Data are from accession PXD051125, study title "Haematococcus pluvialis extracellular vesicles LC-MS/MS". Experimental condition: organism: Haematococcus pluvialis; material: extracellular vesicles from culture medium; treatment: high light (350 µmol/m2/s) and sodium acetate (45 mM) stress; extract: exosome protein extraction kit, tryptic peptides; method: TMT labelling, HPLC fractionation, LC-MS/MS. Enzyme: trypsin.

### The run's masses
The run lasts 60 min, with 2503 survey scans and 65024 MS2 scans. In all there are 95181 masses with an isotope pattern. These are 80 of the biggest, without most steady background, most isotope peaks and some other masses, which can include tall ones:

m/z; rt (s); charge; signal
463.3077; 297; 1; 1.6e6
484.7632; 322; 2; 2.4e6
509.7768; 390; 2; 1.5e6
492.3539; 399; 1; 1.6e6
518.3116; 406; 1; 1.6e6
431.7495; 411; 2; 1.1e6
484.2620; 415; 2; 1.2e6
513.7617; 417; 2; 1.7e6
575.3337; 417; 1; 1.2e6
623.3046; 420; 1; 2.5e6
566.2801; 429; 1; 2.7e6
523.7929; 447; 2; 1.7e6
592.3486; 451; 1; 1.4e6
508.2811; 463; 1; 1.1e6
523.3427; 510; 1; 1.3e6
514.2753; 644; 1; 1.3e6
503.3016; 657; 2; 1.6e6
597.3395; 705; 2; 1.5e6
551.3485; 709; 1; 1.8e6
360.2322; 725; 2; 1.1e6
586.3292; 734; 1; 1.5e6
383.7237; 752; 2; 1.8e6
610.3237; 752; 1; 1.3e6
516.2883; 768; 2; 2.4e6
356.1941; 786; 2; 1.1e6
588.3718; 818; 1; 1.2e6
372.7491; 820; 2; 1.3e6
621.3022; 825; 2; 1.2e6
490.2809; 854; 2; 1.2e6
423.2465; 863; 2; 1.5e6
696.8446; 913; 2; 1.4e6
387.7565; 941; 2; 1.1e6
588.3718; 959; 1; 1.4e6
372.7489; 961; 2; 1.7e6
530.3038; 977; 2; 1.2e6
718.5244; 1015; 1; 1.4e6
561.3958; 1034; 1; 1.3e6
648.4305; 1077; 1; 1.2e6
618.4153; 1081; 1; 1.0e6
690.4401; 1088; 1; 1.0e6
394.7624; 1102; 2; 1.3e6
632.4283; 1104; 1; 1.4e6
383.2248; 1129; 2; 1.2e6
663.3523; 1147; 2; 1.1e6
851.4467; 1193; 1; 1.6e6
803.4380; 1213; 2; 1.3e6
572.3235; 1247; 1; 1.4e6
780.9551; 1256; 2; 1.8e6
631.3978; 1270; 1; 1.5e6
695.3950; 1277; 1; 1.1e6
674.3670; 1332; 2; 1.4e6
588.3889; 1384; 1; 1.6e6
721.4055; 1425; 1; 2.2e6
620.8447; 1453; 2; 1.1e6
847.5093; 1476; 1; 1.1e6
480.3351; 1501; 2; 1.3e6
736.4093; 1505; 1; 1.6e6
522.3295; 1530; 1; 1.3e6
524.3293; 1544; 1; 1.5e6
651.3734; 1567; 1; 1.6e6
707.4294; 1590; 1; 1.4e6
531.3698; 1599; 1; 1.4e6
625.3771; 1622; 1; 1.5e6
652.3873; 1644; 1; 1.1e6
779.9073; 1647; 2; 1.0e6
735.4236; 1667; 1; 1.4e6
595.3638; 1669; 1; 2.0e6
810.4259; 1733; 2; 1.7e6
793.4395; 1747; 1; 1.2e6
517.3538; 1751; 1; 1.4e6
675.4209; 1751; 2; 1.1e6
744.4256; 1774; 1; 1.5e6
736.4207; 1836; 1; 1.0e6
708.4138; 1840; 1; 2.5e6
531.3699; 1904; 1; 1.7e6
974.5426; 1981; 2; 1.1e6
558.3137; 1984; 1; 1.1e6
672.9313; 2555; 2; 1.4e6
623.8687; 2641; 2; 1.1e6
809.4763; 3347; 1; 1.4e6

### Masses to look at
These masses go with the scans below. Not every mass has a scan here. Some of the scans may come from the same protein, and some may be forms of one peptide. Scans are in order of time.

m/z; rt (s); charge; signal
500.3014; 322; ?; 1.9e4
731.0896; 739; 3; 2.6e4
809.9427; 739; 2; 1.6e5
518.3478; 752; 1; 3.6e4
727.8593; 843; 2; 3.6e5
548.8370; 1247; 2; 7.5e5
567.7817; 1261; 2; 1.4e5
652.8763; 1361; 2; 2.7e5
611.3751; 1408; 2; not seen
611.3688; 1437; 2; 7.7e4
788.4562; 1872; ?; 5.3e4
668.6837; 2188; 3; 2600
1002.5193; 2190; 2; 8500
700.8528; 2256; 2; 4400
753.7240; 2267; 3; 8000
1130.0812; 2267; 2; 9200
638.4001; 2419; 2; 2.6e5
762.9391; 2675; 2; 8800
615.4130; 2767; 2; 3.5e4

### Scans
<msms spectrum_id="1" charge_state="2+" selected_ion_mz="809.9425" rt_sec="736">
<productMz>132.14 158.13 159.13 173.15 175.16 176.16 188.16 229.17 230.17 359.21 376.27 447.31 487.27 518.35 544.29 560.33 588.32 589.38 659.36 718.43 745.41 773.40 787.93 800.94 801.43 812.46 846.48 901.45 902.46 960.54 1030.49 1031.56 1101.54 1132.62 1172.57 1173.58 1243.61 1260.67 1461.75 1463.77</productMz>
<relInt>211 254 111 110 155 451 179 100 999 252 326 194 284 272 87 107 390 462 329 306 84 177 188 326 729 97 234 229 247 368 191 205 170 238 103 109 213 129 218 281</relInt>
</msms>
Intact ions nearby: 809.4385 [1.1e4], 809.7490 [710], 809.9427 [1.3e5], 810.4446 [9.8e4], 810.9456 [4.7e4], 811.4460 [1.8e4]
Candidate: [+229.1629]-EQTANQEAAAK[+229.1629]
Estimated confidence: confident
From: Clathrin heavy chain (HaLaN_25107, A0A6A0A3P0, Haematococcus lacustris)
Annotated peaks:
whole tag	230.17
parent-NH3++	801.43
y4	589.38
b3	588.32
y7	960.54
b4	659.36
parent-H2O++	800.94
y1	376.27
y5	718.43
b2	487.27
y3	518.35
b1	359.21
b6 M+1	902.46
y9	1132.62
y6	846.48
b6	901.45
b10	1243.61
y8	1031.56
y2	447.31
b7	1030.49
b5	773.40
b8	1101.54
y10	1260.67
b9 M+1	1173.58
a3	560.33
b9	1172.57

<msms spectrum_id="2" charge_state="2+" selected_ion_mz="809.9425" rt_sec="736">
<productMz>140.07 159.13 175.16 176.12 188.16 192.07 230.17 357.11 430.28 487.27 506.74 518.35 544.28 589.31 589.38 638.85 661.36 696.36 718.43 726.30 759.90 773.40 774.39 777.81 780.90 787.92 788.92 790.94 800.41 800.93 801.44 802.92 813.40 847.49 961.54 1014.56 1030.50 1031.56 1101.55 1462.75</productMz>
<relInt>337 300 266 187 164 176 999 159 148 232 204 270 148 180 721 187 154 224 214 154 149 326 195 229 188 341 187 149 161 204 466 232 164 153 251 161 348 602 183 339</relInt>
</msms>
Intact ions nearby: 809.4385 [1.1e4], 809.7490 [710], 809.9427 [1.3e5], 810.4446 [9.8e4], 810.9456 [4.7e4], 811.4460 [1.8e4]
The same precursor as scan 1 and at about the same time. The peaks in common include scan 1's b2, b5, b7, b8, y3, y4, y5 and y8.
Candidate: [+229.1629]-EQTANQEAAAK[+229.1629]
Estimated confidence: confident
From: Clathrin heavy chain (HaLaN_25107, A0A6A0A3P0, Haematococcus lacustris)
Annotated peaks:
whole tag	230.17
y4	589.38
y8	1031.56
parent-NH3++	801.44
b7	1030.50
b5	773.40
y3	518.35
b2	487.27
y5	718.43
parent-H2O++	800.93
b8	1101.55
y8-NH3	1014.56
y2-NH3	430.28

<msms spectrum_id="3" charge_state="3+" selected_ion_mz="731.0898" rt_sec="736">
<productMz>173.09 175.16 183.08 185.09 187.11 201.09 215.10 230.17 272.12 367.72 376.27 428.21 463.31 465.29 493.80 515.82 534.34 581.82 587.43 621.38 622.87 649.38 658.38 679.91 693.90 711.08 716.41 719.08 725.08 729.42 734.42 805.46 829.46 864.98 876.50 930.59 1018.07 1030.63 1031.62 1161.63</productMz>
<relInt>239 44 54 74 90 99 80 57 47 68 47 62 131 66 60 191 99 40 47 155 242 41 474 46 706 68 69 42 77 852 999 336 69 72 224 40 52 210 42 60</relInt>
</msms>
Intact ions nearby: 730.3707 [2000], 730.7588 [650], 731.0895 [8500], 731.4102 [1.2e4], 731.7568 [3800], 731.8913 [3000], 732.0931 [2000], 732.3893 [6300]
Candidate: [+229.1629]-LERGLLSQLM[+15.9949]PSSTGK[+229.1629]
Estimated confidence: tentative
From: Uncharacterized protein (HaLaN_13917, A0A699ZDB6, Haematococcus lacustris), if the peptide is right
Annotated peaks:
b10++	693.90
y6	805.46
y4	621.38
y3	534.34
parent-H2O+++	725.08
b13++	829.46
whole tag	230.17
y1	376.27
int(PSS)	272.12

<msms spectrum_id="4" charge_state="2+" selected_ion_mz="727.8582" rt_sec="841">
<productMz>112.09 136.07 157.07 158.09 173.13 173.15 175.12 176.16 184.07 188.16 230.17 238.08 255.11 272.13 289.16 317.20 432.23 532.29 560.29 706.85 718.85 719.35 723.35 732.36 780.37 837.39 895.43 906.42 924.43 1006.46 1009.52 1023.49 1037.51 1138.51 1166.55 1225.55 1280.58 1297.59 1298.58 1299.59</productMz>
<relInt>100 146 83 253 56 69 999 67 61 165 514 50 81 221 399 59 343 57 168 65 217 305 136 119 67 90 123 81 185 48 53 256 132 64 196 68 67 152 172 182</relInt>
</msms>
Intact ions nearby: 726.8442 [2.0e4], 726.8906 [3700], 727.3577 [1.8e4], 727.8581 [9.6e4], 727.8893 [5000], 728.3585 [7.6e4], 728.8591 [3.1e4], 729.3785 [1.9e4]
Candidate: [+229.1629]-SDQYGGSIENR
Estimated confidence: confident
From: Oxidored_FMN domain-containing protein (HaLaN_26435, A0A6A0A682, Haematococcus lacustris)
Annotated peaks:
y1	175.12
whole tag	230.17
y2	289.16
b2	432.23
parent-NH3++	719.35
y9	1023.49
y1-NH3	158.09
y2-NH3	272.13
parent-H2O++	718.85
b9	1166.55
b7	924.43
b3	560.29
immonium Y	136.07
b4	723.35
b8	1037.51
y8	895.43
y7	732.36
immonium R-NH3	112.09
b6	837.39
b7-H2O	906.42
b10	1280.58
b5	780.37
y10	1138.51
b1	317.20
a3	532.29
a8	1009.52
y9-NH3	1006.46

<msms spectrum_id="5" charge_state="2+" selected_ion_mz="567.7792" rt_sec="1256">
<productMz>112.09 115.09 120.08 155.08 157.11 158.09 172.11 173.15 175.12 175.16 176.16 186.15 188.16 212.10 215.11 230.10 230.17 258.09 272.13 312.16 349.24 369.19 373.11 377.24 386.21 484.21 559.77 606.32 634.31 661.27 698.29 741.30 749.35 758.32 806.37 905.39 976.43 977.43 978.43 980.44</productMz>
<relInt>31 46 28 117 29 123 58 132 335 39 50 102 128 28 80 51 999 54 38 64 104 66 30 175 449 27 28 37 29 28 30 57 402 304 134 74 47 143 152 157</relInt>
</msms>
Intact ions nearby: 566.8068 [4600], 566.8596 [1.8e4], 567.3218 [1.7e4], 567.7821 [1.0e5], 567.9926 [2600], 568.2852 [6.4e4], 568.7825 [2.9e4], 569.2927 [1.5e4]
Candidate: [+229.1629]-FPC[+57.0215]DGPGR
Estimated confidence: confident
From: photosystem I (psaA, A0A0S2IDD7, Haematococcus lacustris)
Annotated peaks:
whole tag	230.17
y4	386.21
b4	749.35
y1	175.12
y7	758.32
b1	377.24
b5	806.37
y1-NH3	158.09
int(GP)	155.08
a1	349.24
y2-NH3	215.11
y4-NH3	369.19
y3-NH3	312.16
y7-NH3	741.30
int(PC[+57.0215])	258.09
int(PC[+57.0215]-CO)	230.10
a3	606.32
immonium R-NH3	112.09
int(PC[+57.0215]D)	373.11
y1-H2O	157.11
b3	634.31
int(GPG)	212.10
immonium F	120.08
y6	661.27
y5-NH3	484.21

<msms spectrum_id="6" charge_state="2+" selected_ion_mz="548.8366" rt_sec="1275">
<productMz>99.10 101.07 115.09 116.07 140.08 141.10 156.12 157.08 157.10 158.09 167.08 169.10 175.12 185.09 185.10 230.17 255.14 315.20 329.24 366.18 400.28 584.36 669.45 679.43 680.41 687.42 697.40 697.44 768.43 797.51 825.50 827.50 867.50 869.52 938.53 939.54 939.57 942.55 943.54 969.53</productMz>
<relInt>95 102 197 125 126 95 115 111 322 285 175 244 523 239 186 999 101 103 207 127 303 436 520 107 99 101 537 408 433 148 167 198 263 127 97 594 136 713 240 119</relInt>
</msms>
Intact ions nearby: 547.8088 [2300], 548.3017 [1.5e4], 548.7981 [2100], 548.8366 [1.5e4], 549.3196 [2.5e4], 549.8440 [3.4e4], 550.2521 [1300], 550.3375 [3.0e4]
Candidate: [+229.1629]-VAPSIQPR
Estimated confidence: confident
From: photosystem I (psaA, A0A0S2IDD7, Haematococcus lacustris)
Annotated peaks:
whole tag	230.17
y6	697.40
y1	175.12
a5	669.45
b4	584.36
y7	768.43
b5	697.44
b2	400.28
y1-NH3	158.09
b1	329.24
b6	825.50
a6	797.51
b5-H2O	679.43
immonium Q	101.07
y2-NH3	255.14

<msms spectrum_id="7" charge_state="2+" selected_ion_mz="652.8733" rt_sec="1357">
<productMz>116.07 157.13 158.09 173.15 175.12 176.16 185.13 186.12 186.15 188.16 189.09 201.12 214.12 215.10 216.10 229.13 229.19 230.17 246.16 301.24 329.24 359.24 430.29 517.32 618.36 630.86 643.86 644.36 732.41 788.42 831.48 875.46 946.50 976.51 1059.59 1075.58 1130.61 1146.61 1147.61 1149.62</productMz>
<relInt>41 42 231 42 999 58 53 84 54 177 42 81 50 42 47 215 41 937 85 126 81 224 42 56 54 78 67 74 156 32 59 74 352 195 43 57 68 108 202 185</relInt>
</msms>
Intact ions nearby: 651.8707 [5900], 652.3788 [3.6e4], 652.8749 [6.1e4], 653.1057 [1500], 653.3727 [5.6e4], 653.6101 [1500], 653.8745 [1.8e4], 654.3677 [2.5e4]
Candidate: [+229.1629]-VTSTNVDIAR
Estimated confidence: confident
From: Proteasome subunit alpha type (HaLaN_07815, A0A699YXB9, Haematococcus lacustris)
Annotated peaks:
y1	175.12
whole tag	230.17
b7	946.50
y1-NH3	158.09
y3	359.24
y2-NH3	229.13
y9	976.51
b5	732.41
a1	301.24
y2	246.16
int(NV-CO)	186.12
b1	329.24
parent-NH3++	644.36
y8	875.46
b9	1130.61
parent-H2O++	643.86
b6	831.48
b3	517.32
b4	618.36
int(IA)	185.13
int(NV)	214.12
int(TN)	216.10
b8	1059.59
b2	430.29
int(TS)	189.09
int(VD)	215.10
int(IA-CO)	157.13
y7	788.42

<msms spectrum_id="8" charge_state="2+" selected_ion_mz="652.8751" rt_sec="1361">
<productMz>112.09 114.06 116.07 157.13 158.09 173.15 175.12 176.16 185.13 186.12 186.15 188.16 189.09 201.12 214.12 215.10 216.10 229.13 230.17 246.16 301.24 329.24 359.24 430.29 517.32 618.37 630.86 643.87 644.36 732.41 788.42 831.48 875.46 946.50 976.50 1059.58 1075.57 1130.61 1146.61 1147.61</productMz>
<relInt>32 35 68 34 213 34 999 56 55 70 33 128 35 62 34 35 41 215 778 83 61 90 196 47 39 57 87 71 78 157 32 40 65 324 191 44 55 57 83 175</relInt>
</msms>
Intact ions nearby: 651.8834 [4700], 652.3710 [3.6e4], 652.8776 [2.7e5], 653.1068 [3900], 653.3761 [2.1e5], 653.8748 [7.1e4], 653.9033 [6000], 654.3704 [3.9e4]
The same precursor as scan 7 and at about the same time. Recurring here: scan 7's b8, b9, y1, y2, y3, y7, y8 and y9.
Candidate: [+229.1629]-VTSTNVDIAR
Estimated confidence: confident
From: Proteasome subunit alpha type (HaLaN_07815, A0A699YXB9, Haematococcus lacustris)
Annotated peaks:
y1	175.12
whole tag	230.17
b7	946.50
y2-NH3	229.13
y1-NH3	158.09
y3	359.24
y9	976.50
b5	732.41
b1	329.24
y2	246.16
parent-NH3++	644.36
parent-H2O++	643.87
int(NV-CO)	186.12
y8	875.46
a1	301.24
b4	618.37
b9	1130.61
int(IA)	185.13
b2	430.29
b8	1059.58
int(TN)	216.10
b6	831.48
b3	517.32
int(VD)	215.10
int(TS)	189.09
int(NV)	214.12
int(IA-CO)	157.13
immonium R-NH3	112.09
y7	788.42

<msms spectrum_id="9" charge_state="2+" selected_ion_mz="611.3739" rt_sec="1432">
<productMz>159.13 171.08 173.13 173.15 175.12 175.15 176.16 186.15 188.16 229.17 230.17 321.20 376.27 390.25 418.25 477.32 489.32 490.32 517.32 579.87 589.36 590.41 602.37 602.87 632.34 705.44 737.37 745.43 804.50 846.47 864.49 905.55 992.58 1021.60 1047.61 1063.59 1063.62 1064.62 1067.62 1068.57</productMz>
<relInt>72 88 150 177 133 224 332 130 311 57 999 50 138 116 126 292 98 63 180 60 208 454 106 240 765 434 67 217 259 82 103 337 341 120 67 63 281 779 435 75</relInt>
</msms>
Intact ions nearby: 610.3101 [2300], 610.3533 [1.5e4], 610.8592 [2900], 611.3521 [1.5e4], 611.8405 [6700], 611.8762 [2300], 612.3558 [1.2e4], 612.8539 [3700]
Candidate: [+229.1629]-STVDITK[+229.1629]
Estimated confidence: confident
From: PCI domain-containing protein (HaLaN_06848, A0A699YMN8, Haematococcus lacustris)
Annotated peaks:
whole tag	230.17
b4	632.34
y3	590.41
y4	705.44
y6	905.55
y2	477.32
y5	804.50
parent-NH3++	602.87
b5	745.43
b3	517.32
y1	376.27
b2	418.25
a2	390.25
parent-H2O++	602.37
a3	489.32
b6	846.47

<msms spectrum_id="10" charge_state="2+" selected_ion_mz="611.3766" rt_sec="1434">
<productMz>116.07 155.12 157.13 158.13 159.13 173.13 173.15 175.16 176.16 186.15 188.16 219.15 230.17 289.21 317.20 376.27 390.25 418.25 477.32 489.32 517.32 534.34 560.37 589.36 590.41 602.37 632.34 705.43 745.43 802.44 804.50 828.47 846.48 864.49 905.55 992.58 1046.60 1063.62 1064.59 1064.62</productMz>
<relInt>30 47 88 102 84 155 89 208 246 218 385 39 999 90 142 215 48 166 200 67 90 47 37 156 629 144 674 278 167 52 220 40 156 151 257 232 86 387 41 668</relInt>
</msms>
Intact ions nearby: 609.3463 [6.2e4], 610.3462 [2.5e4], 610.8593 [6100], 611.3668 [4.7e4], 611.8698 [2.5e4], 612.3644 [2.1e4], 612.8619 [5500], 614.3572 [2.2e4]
Same precursor as scan 9 and at about the same time. Recurring here: that scan's b5, b6, y1, y2, y3, y4, y5 and y6.
Candidate: [+229.1629]-STVDITK[+229.1629]
Estimated confidence: confident
From: PCI domain-containing protein (HaLaN_06848, A0A699YMN8, Haematococcus lacustris)
Annotated peaks:
whole tag	230.17
b4	632.34
y3	590.41
y4	705.43
y6	905.55
y5	804.50
y1	376.27
y2	477.32
b5	745.43
b2	418.25
b6	846.48
parent-H2O++	602.37
b1	317.20
a1	289.21
b3	517.32
a3	489.32
a2	390.25
b6-H2O	828.47

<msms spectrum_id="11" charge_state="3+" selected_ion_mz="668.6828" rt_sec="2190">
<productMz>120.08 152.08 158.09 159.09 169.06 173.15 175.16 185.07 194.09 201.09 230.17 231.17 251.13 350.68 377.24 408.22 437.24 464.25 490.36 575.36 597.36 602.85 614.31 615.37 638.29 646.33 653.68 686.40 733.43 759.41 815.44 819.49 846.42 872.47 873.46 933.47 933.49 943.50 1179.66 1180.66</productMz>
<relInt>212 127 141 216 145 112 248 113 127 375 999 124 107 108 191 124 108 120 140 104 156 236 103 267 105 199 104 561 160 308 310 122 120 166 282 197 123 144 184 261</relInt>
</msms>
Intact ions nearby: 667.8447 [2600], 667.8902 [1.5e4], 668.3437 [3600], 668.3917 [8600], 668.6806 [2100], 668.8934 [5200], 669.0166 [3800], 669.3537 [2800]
Candidate: [+229.1629]-AIGSGAEGAQSSLVEGWR
Estimated confidence: fairly confident
From: Proteasome subunit alpha type (HaLaN_07815, A0A699YXB9, Haematococcus lacustris)
Annotated peaks:
whole tag	230.17
b6	686.40
b7	815.44
y6	759.41
b5	615.37
immonium W	159.09
y5	646.33
y8	933.47
b8	872.47
b5-H2O	597.36
b9	943.50
y1-NH3	158.09

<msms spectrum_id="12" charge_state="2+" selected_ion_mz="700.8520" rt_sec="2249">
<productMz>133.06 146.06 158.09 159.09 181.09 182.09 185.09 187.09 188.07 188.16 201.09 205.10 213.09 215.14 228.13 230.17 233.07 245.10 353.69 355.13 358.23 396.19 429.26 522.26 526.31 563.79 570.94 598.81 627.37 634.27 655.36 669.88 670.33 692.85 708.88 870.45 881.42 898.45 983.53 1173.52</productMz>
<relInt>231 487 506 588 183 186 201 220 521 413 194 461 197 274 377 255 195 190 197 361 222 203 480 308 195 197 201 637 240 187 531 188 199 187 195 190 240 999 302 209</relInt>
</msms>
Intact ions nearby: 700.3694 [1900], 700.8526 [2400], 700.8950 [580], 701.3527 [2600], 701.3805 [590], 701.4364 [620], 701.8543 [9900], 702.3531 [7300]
Candidate: [+229.1629]-QAPEDQLNAW
Estimated confidence: confident
From: PCI domain-containing protein (HaLaN_06848, A0A699YMN8, Haematococcus lacustris)
Annotated peaks:
b6	898.45
immonium W	159.09
b4	655.36
b2	429.26
y1	205.10
whole tag	230.17
a4	627.37
b6-NH3	881.42
b1	358.23
b3	526.31
a6	870.45

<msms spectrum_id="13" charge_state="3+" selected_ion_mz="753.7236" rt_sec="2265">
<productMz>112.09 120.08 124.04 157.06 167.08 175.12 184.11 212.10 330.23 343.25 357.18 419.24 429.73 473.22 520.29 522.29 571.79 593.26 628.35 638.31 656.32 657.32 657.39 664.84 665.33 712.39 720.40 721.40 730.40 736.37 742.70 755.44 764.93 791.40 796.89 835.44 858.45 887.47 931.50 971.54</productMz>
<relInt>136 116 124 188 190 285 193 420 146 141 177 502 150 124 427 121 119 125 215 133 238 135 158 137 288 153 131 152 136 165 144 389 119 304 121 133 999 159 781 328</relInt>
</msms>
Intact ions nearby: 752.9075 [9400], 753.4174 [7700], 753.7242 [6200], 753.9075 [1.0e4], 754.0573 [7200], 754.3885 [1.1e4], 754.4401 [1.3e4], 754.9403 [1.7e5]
Candidate: [+229.1629]-INGNTELENNPNSLTPFR
Estimated confidence: confident
From: Oxidored_FMN domain-containing protein (HaLaN_26435, A0A6A0A682, Haematococcus lacustris)
Annotated peaks:
b6	858.45
y8	931.50
y3	419.24
y4	520.29
int(NP)	212.10
b7	971.54
y1	175.12
b4	628.35
int(NP-CO)	184.11
int(LEN)	357.18
b1	343.25
immonium R-NH3	112.09
y6	720.40
int(TELE)	473.22
y10-NH3++	571.79
immonium F	120.08

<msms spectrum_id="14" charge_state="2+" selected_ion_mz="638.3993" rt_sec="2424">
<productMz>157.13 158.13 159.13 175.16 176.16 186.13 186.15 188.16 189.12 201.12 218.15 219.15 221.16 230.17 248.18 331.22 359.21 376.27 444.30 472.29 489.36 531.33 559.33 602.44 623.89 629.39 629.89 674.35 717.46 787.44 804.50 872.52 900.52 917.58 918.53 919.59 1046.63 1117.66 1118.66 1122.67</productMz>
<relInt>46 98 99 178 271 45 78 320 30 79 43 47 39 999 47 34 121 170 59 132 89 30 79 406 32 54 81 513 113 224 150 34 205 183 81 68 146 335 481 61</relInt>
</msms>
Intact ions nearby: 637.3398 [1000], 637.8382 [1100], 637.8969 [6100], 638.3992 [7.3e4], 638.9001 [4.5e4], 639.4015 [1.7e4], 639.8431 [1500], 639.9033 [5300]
Candidate: [+229.1629]-ELSDLIK[+229.1629]
Estimated confidence: confident
From: Histone deacetylase complex subunit SAP18 (HaLaN_26935, A0A6A0A8A3, Haematococcus lacustris)
Annotated peaks:
whole tag	230.17
b4	674.35
y3	602.44
b5	787.44
b6	900.52
y6	917.58
y1	376.27
y5	804.50
b2	472.29
b1	359.21
y4	717.46
y2	489.36
parent-H2O++ M+1	629.89
int(LS)	201.12
b3	559.33
a2	444.30
parent-H2O++	629.39
a6	872.52
a1	331.22
a3	531.33

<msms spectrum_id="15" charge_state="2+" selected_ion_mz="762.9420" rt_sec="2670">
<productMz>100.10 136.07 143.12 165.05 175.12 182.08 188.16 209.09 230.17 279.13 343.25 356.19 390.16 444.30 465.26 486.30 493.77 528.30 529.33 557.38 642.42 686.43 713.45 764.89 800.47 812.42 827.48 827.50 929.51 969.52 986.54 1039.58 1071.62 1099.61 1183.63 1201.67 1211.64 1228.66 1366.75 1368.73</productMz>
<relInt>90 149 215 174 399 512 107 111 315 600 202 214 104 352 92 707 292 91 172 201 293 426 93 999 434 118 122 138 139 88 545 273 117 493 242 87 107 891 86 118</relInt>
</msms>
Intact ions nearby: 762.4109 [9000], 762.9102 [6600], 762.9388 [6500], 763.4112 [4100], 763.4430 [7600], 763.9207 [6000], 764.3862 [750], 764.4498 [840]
Candidate: [+229.1629]-IWIANPDLPTR
Estimated confidence: confident
From: Oxidored_FMN domain-containing protein (HaLaN_26435, A0A6A0A682, Haematococcus lacustris)
Annotated peaks:
y4	486.30
y1	175.12
whole tag	230.17
b3	642.42
b7	1039.58
y3-NH3	356.19
b1	343.25
b2	529.33
b5	827.50
y7	812.42
b4	713.45

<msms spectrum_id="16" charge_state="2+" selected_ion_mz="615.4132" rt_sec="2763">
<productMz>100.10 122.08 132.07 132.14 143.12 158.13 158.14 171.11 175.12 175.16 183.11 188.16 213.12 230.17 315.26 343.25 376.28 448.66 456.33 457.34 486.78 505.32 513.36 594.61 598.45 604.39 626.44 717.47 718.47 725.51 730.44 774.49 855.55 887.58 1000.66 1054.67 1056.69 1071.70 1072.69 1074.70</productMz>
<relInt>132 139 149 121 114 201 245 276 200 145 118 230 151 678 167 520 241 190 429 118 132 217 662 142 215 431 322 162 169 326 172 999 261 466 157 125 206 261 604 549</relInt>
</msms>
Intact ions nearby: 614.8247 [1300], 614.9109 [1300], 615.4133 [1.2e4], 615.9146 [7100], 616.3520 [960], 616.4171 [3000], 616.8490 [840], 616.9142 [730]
Candidate: [+229.1629]-LLGLVEK[+229.1629]
Estimated confidence: fairly confident
From: PCI domain-containing protein (HaLaN_06848, A0A699YMN8, Haematococcus lacustris)
Annotated peaks:
y5	774.49
whole tag	230.17
b3	513.36
b1	343.25
y6	887.58
y3	604.39
b2	456.33
b5	725.51
b4	626.44
y1	376.28
y2	505.32
a4	598.45
a1	315.26
y4	717.47

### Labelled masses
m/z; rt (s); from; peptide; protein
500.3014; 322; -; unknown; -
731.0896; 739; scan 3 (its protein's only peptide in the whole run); [+229.1629]-LERGLLSQLM[+15.9949]PSSTGK[+229.1629] (uncertain); Uncharacterized protein (A0A699ZDB6), if the peptide is right (rests on one peptide)
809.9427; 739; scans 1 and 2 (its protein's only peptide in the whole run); [+229.1629]-EQTANQEAAAK[+229.1629]; Clathrin heavy chain (A0A6A0A3P0) (rests on one peptide)
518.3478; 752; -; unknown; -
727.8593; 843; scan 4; [+229.1629]-SDQYGGSIENR; Oxidored_FMN domain-containing protein (A0A6A0A682)
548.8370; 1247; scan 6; [+229.1629]-VAPSIQPR; psaA
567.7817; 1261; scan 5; [+229.1629]-FPC[+57.0215]DGPGR; psaA
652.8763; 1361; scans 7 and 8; [+229.1629]-VTSTNVDIAR; Proteasome subunit alpha type (A0A699YXB9)
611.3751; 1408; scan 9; [+229.1629]-STVDITK[+229.1629]; PCI domain-containing protein (A0A699YMN8)
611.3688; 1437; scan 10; [+229.1629]-STVDITK[+229.1629]; PCI domain-containing protein (A0A699YMN8)
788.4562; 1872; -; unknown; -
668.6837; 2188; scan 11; [+229.1629]-AIGSGAEGAQSSLVEGWR; Proteasome subunit alpha type (A0A699YXB9)
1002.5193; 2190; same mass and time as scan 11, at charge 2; [+229.1629]-AIGSGAEGAQSSLVEGWR; Proteasome subunit alpha type (A0A699YXB9)
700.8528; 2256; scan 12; [+229.1629]-QAPEDQLNAW; PCI domain-containing protein (A0A699YMN8)
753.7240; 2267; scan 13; [+229.1629]-INGNTELENNPNSLTPFR; Oxidored_FMN domain-containing protein (A0A6A0A682)
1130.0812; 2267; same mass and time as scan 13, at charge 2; [+229.1629]-INGNTELENNPNSLTPFR; Oxidored_FMN domain-containing protein (A0A6A0A682)
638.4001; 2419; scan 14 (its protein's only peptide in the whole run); [+229.1629]-ELSDLIK[+229.1629]; Histone deacetylase complex subunit SAP18 (A0A6A0A8A3) (rests on one peptide)
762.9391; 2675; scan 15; [+229.1629]-IWIANPDLPTR; Oxidored_FMN domain-containing protein (A0A6A0A682)
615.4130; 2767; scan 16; [+229.1629]-LLGLVEK[+229.1629]; PCI domain-containing protein (A0A699YMN8)

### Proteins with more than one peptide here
- Scans 4, 13 and 15: 3 peptides of Oxidored_FMN domain-containing protein (HaLaN_26435, A0A6A0A682, Haematococcus lacustris). These scans cover residues 147-157, 221-238 and 273-283 of its 320 residues.
- Scans 5 and 6: 2 peptides of photosystem I (psaA, A0A0S2IDD7, Haematococcus lacustris). These scans cover residues 38-45 and 174-181 of its 216 residues.
- Scans 7, 8 and 11: 2 peptides of Proteasome subunit alpha type (HaLaN_07815, A0A699YXB9, Haematococcus lacustris). These scans cover residues 198-215 and 256-265 of its 332 residues.
- Scans 9, 10, 12 and 16: 3 peptides of PCI domain-containing protein (HaLaN_06848, A0A699YMN8, Haematococcus lacustris). These scans cover residues 25-31, 396-405 and 412-418 of its 437 residues.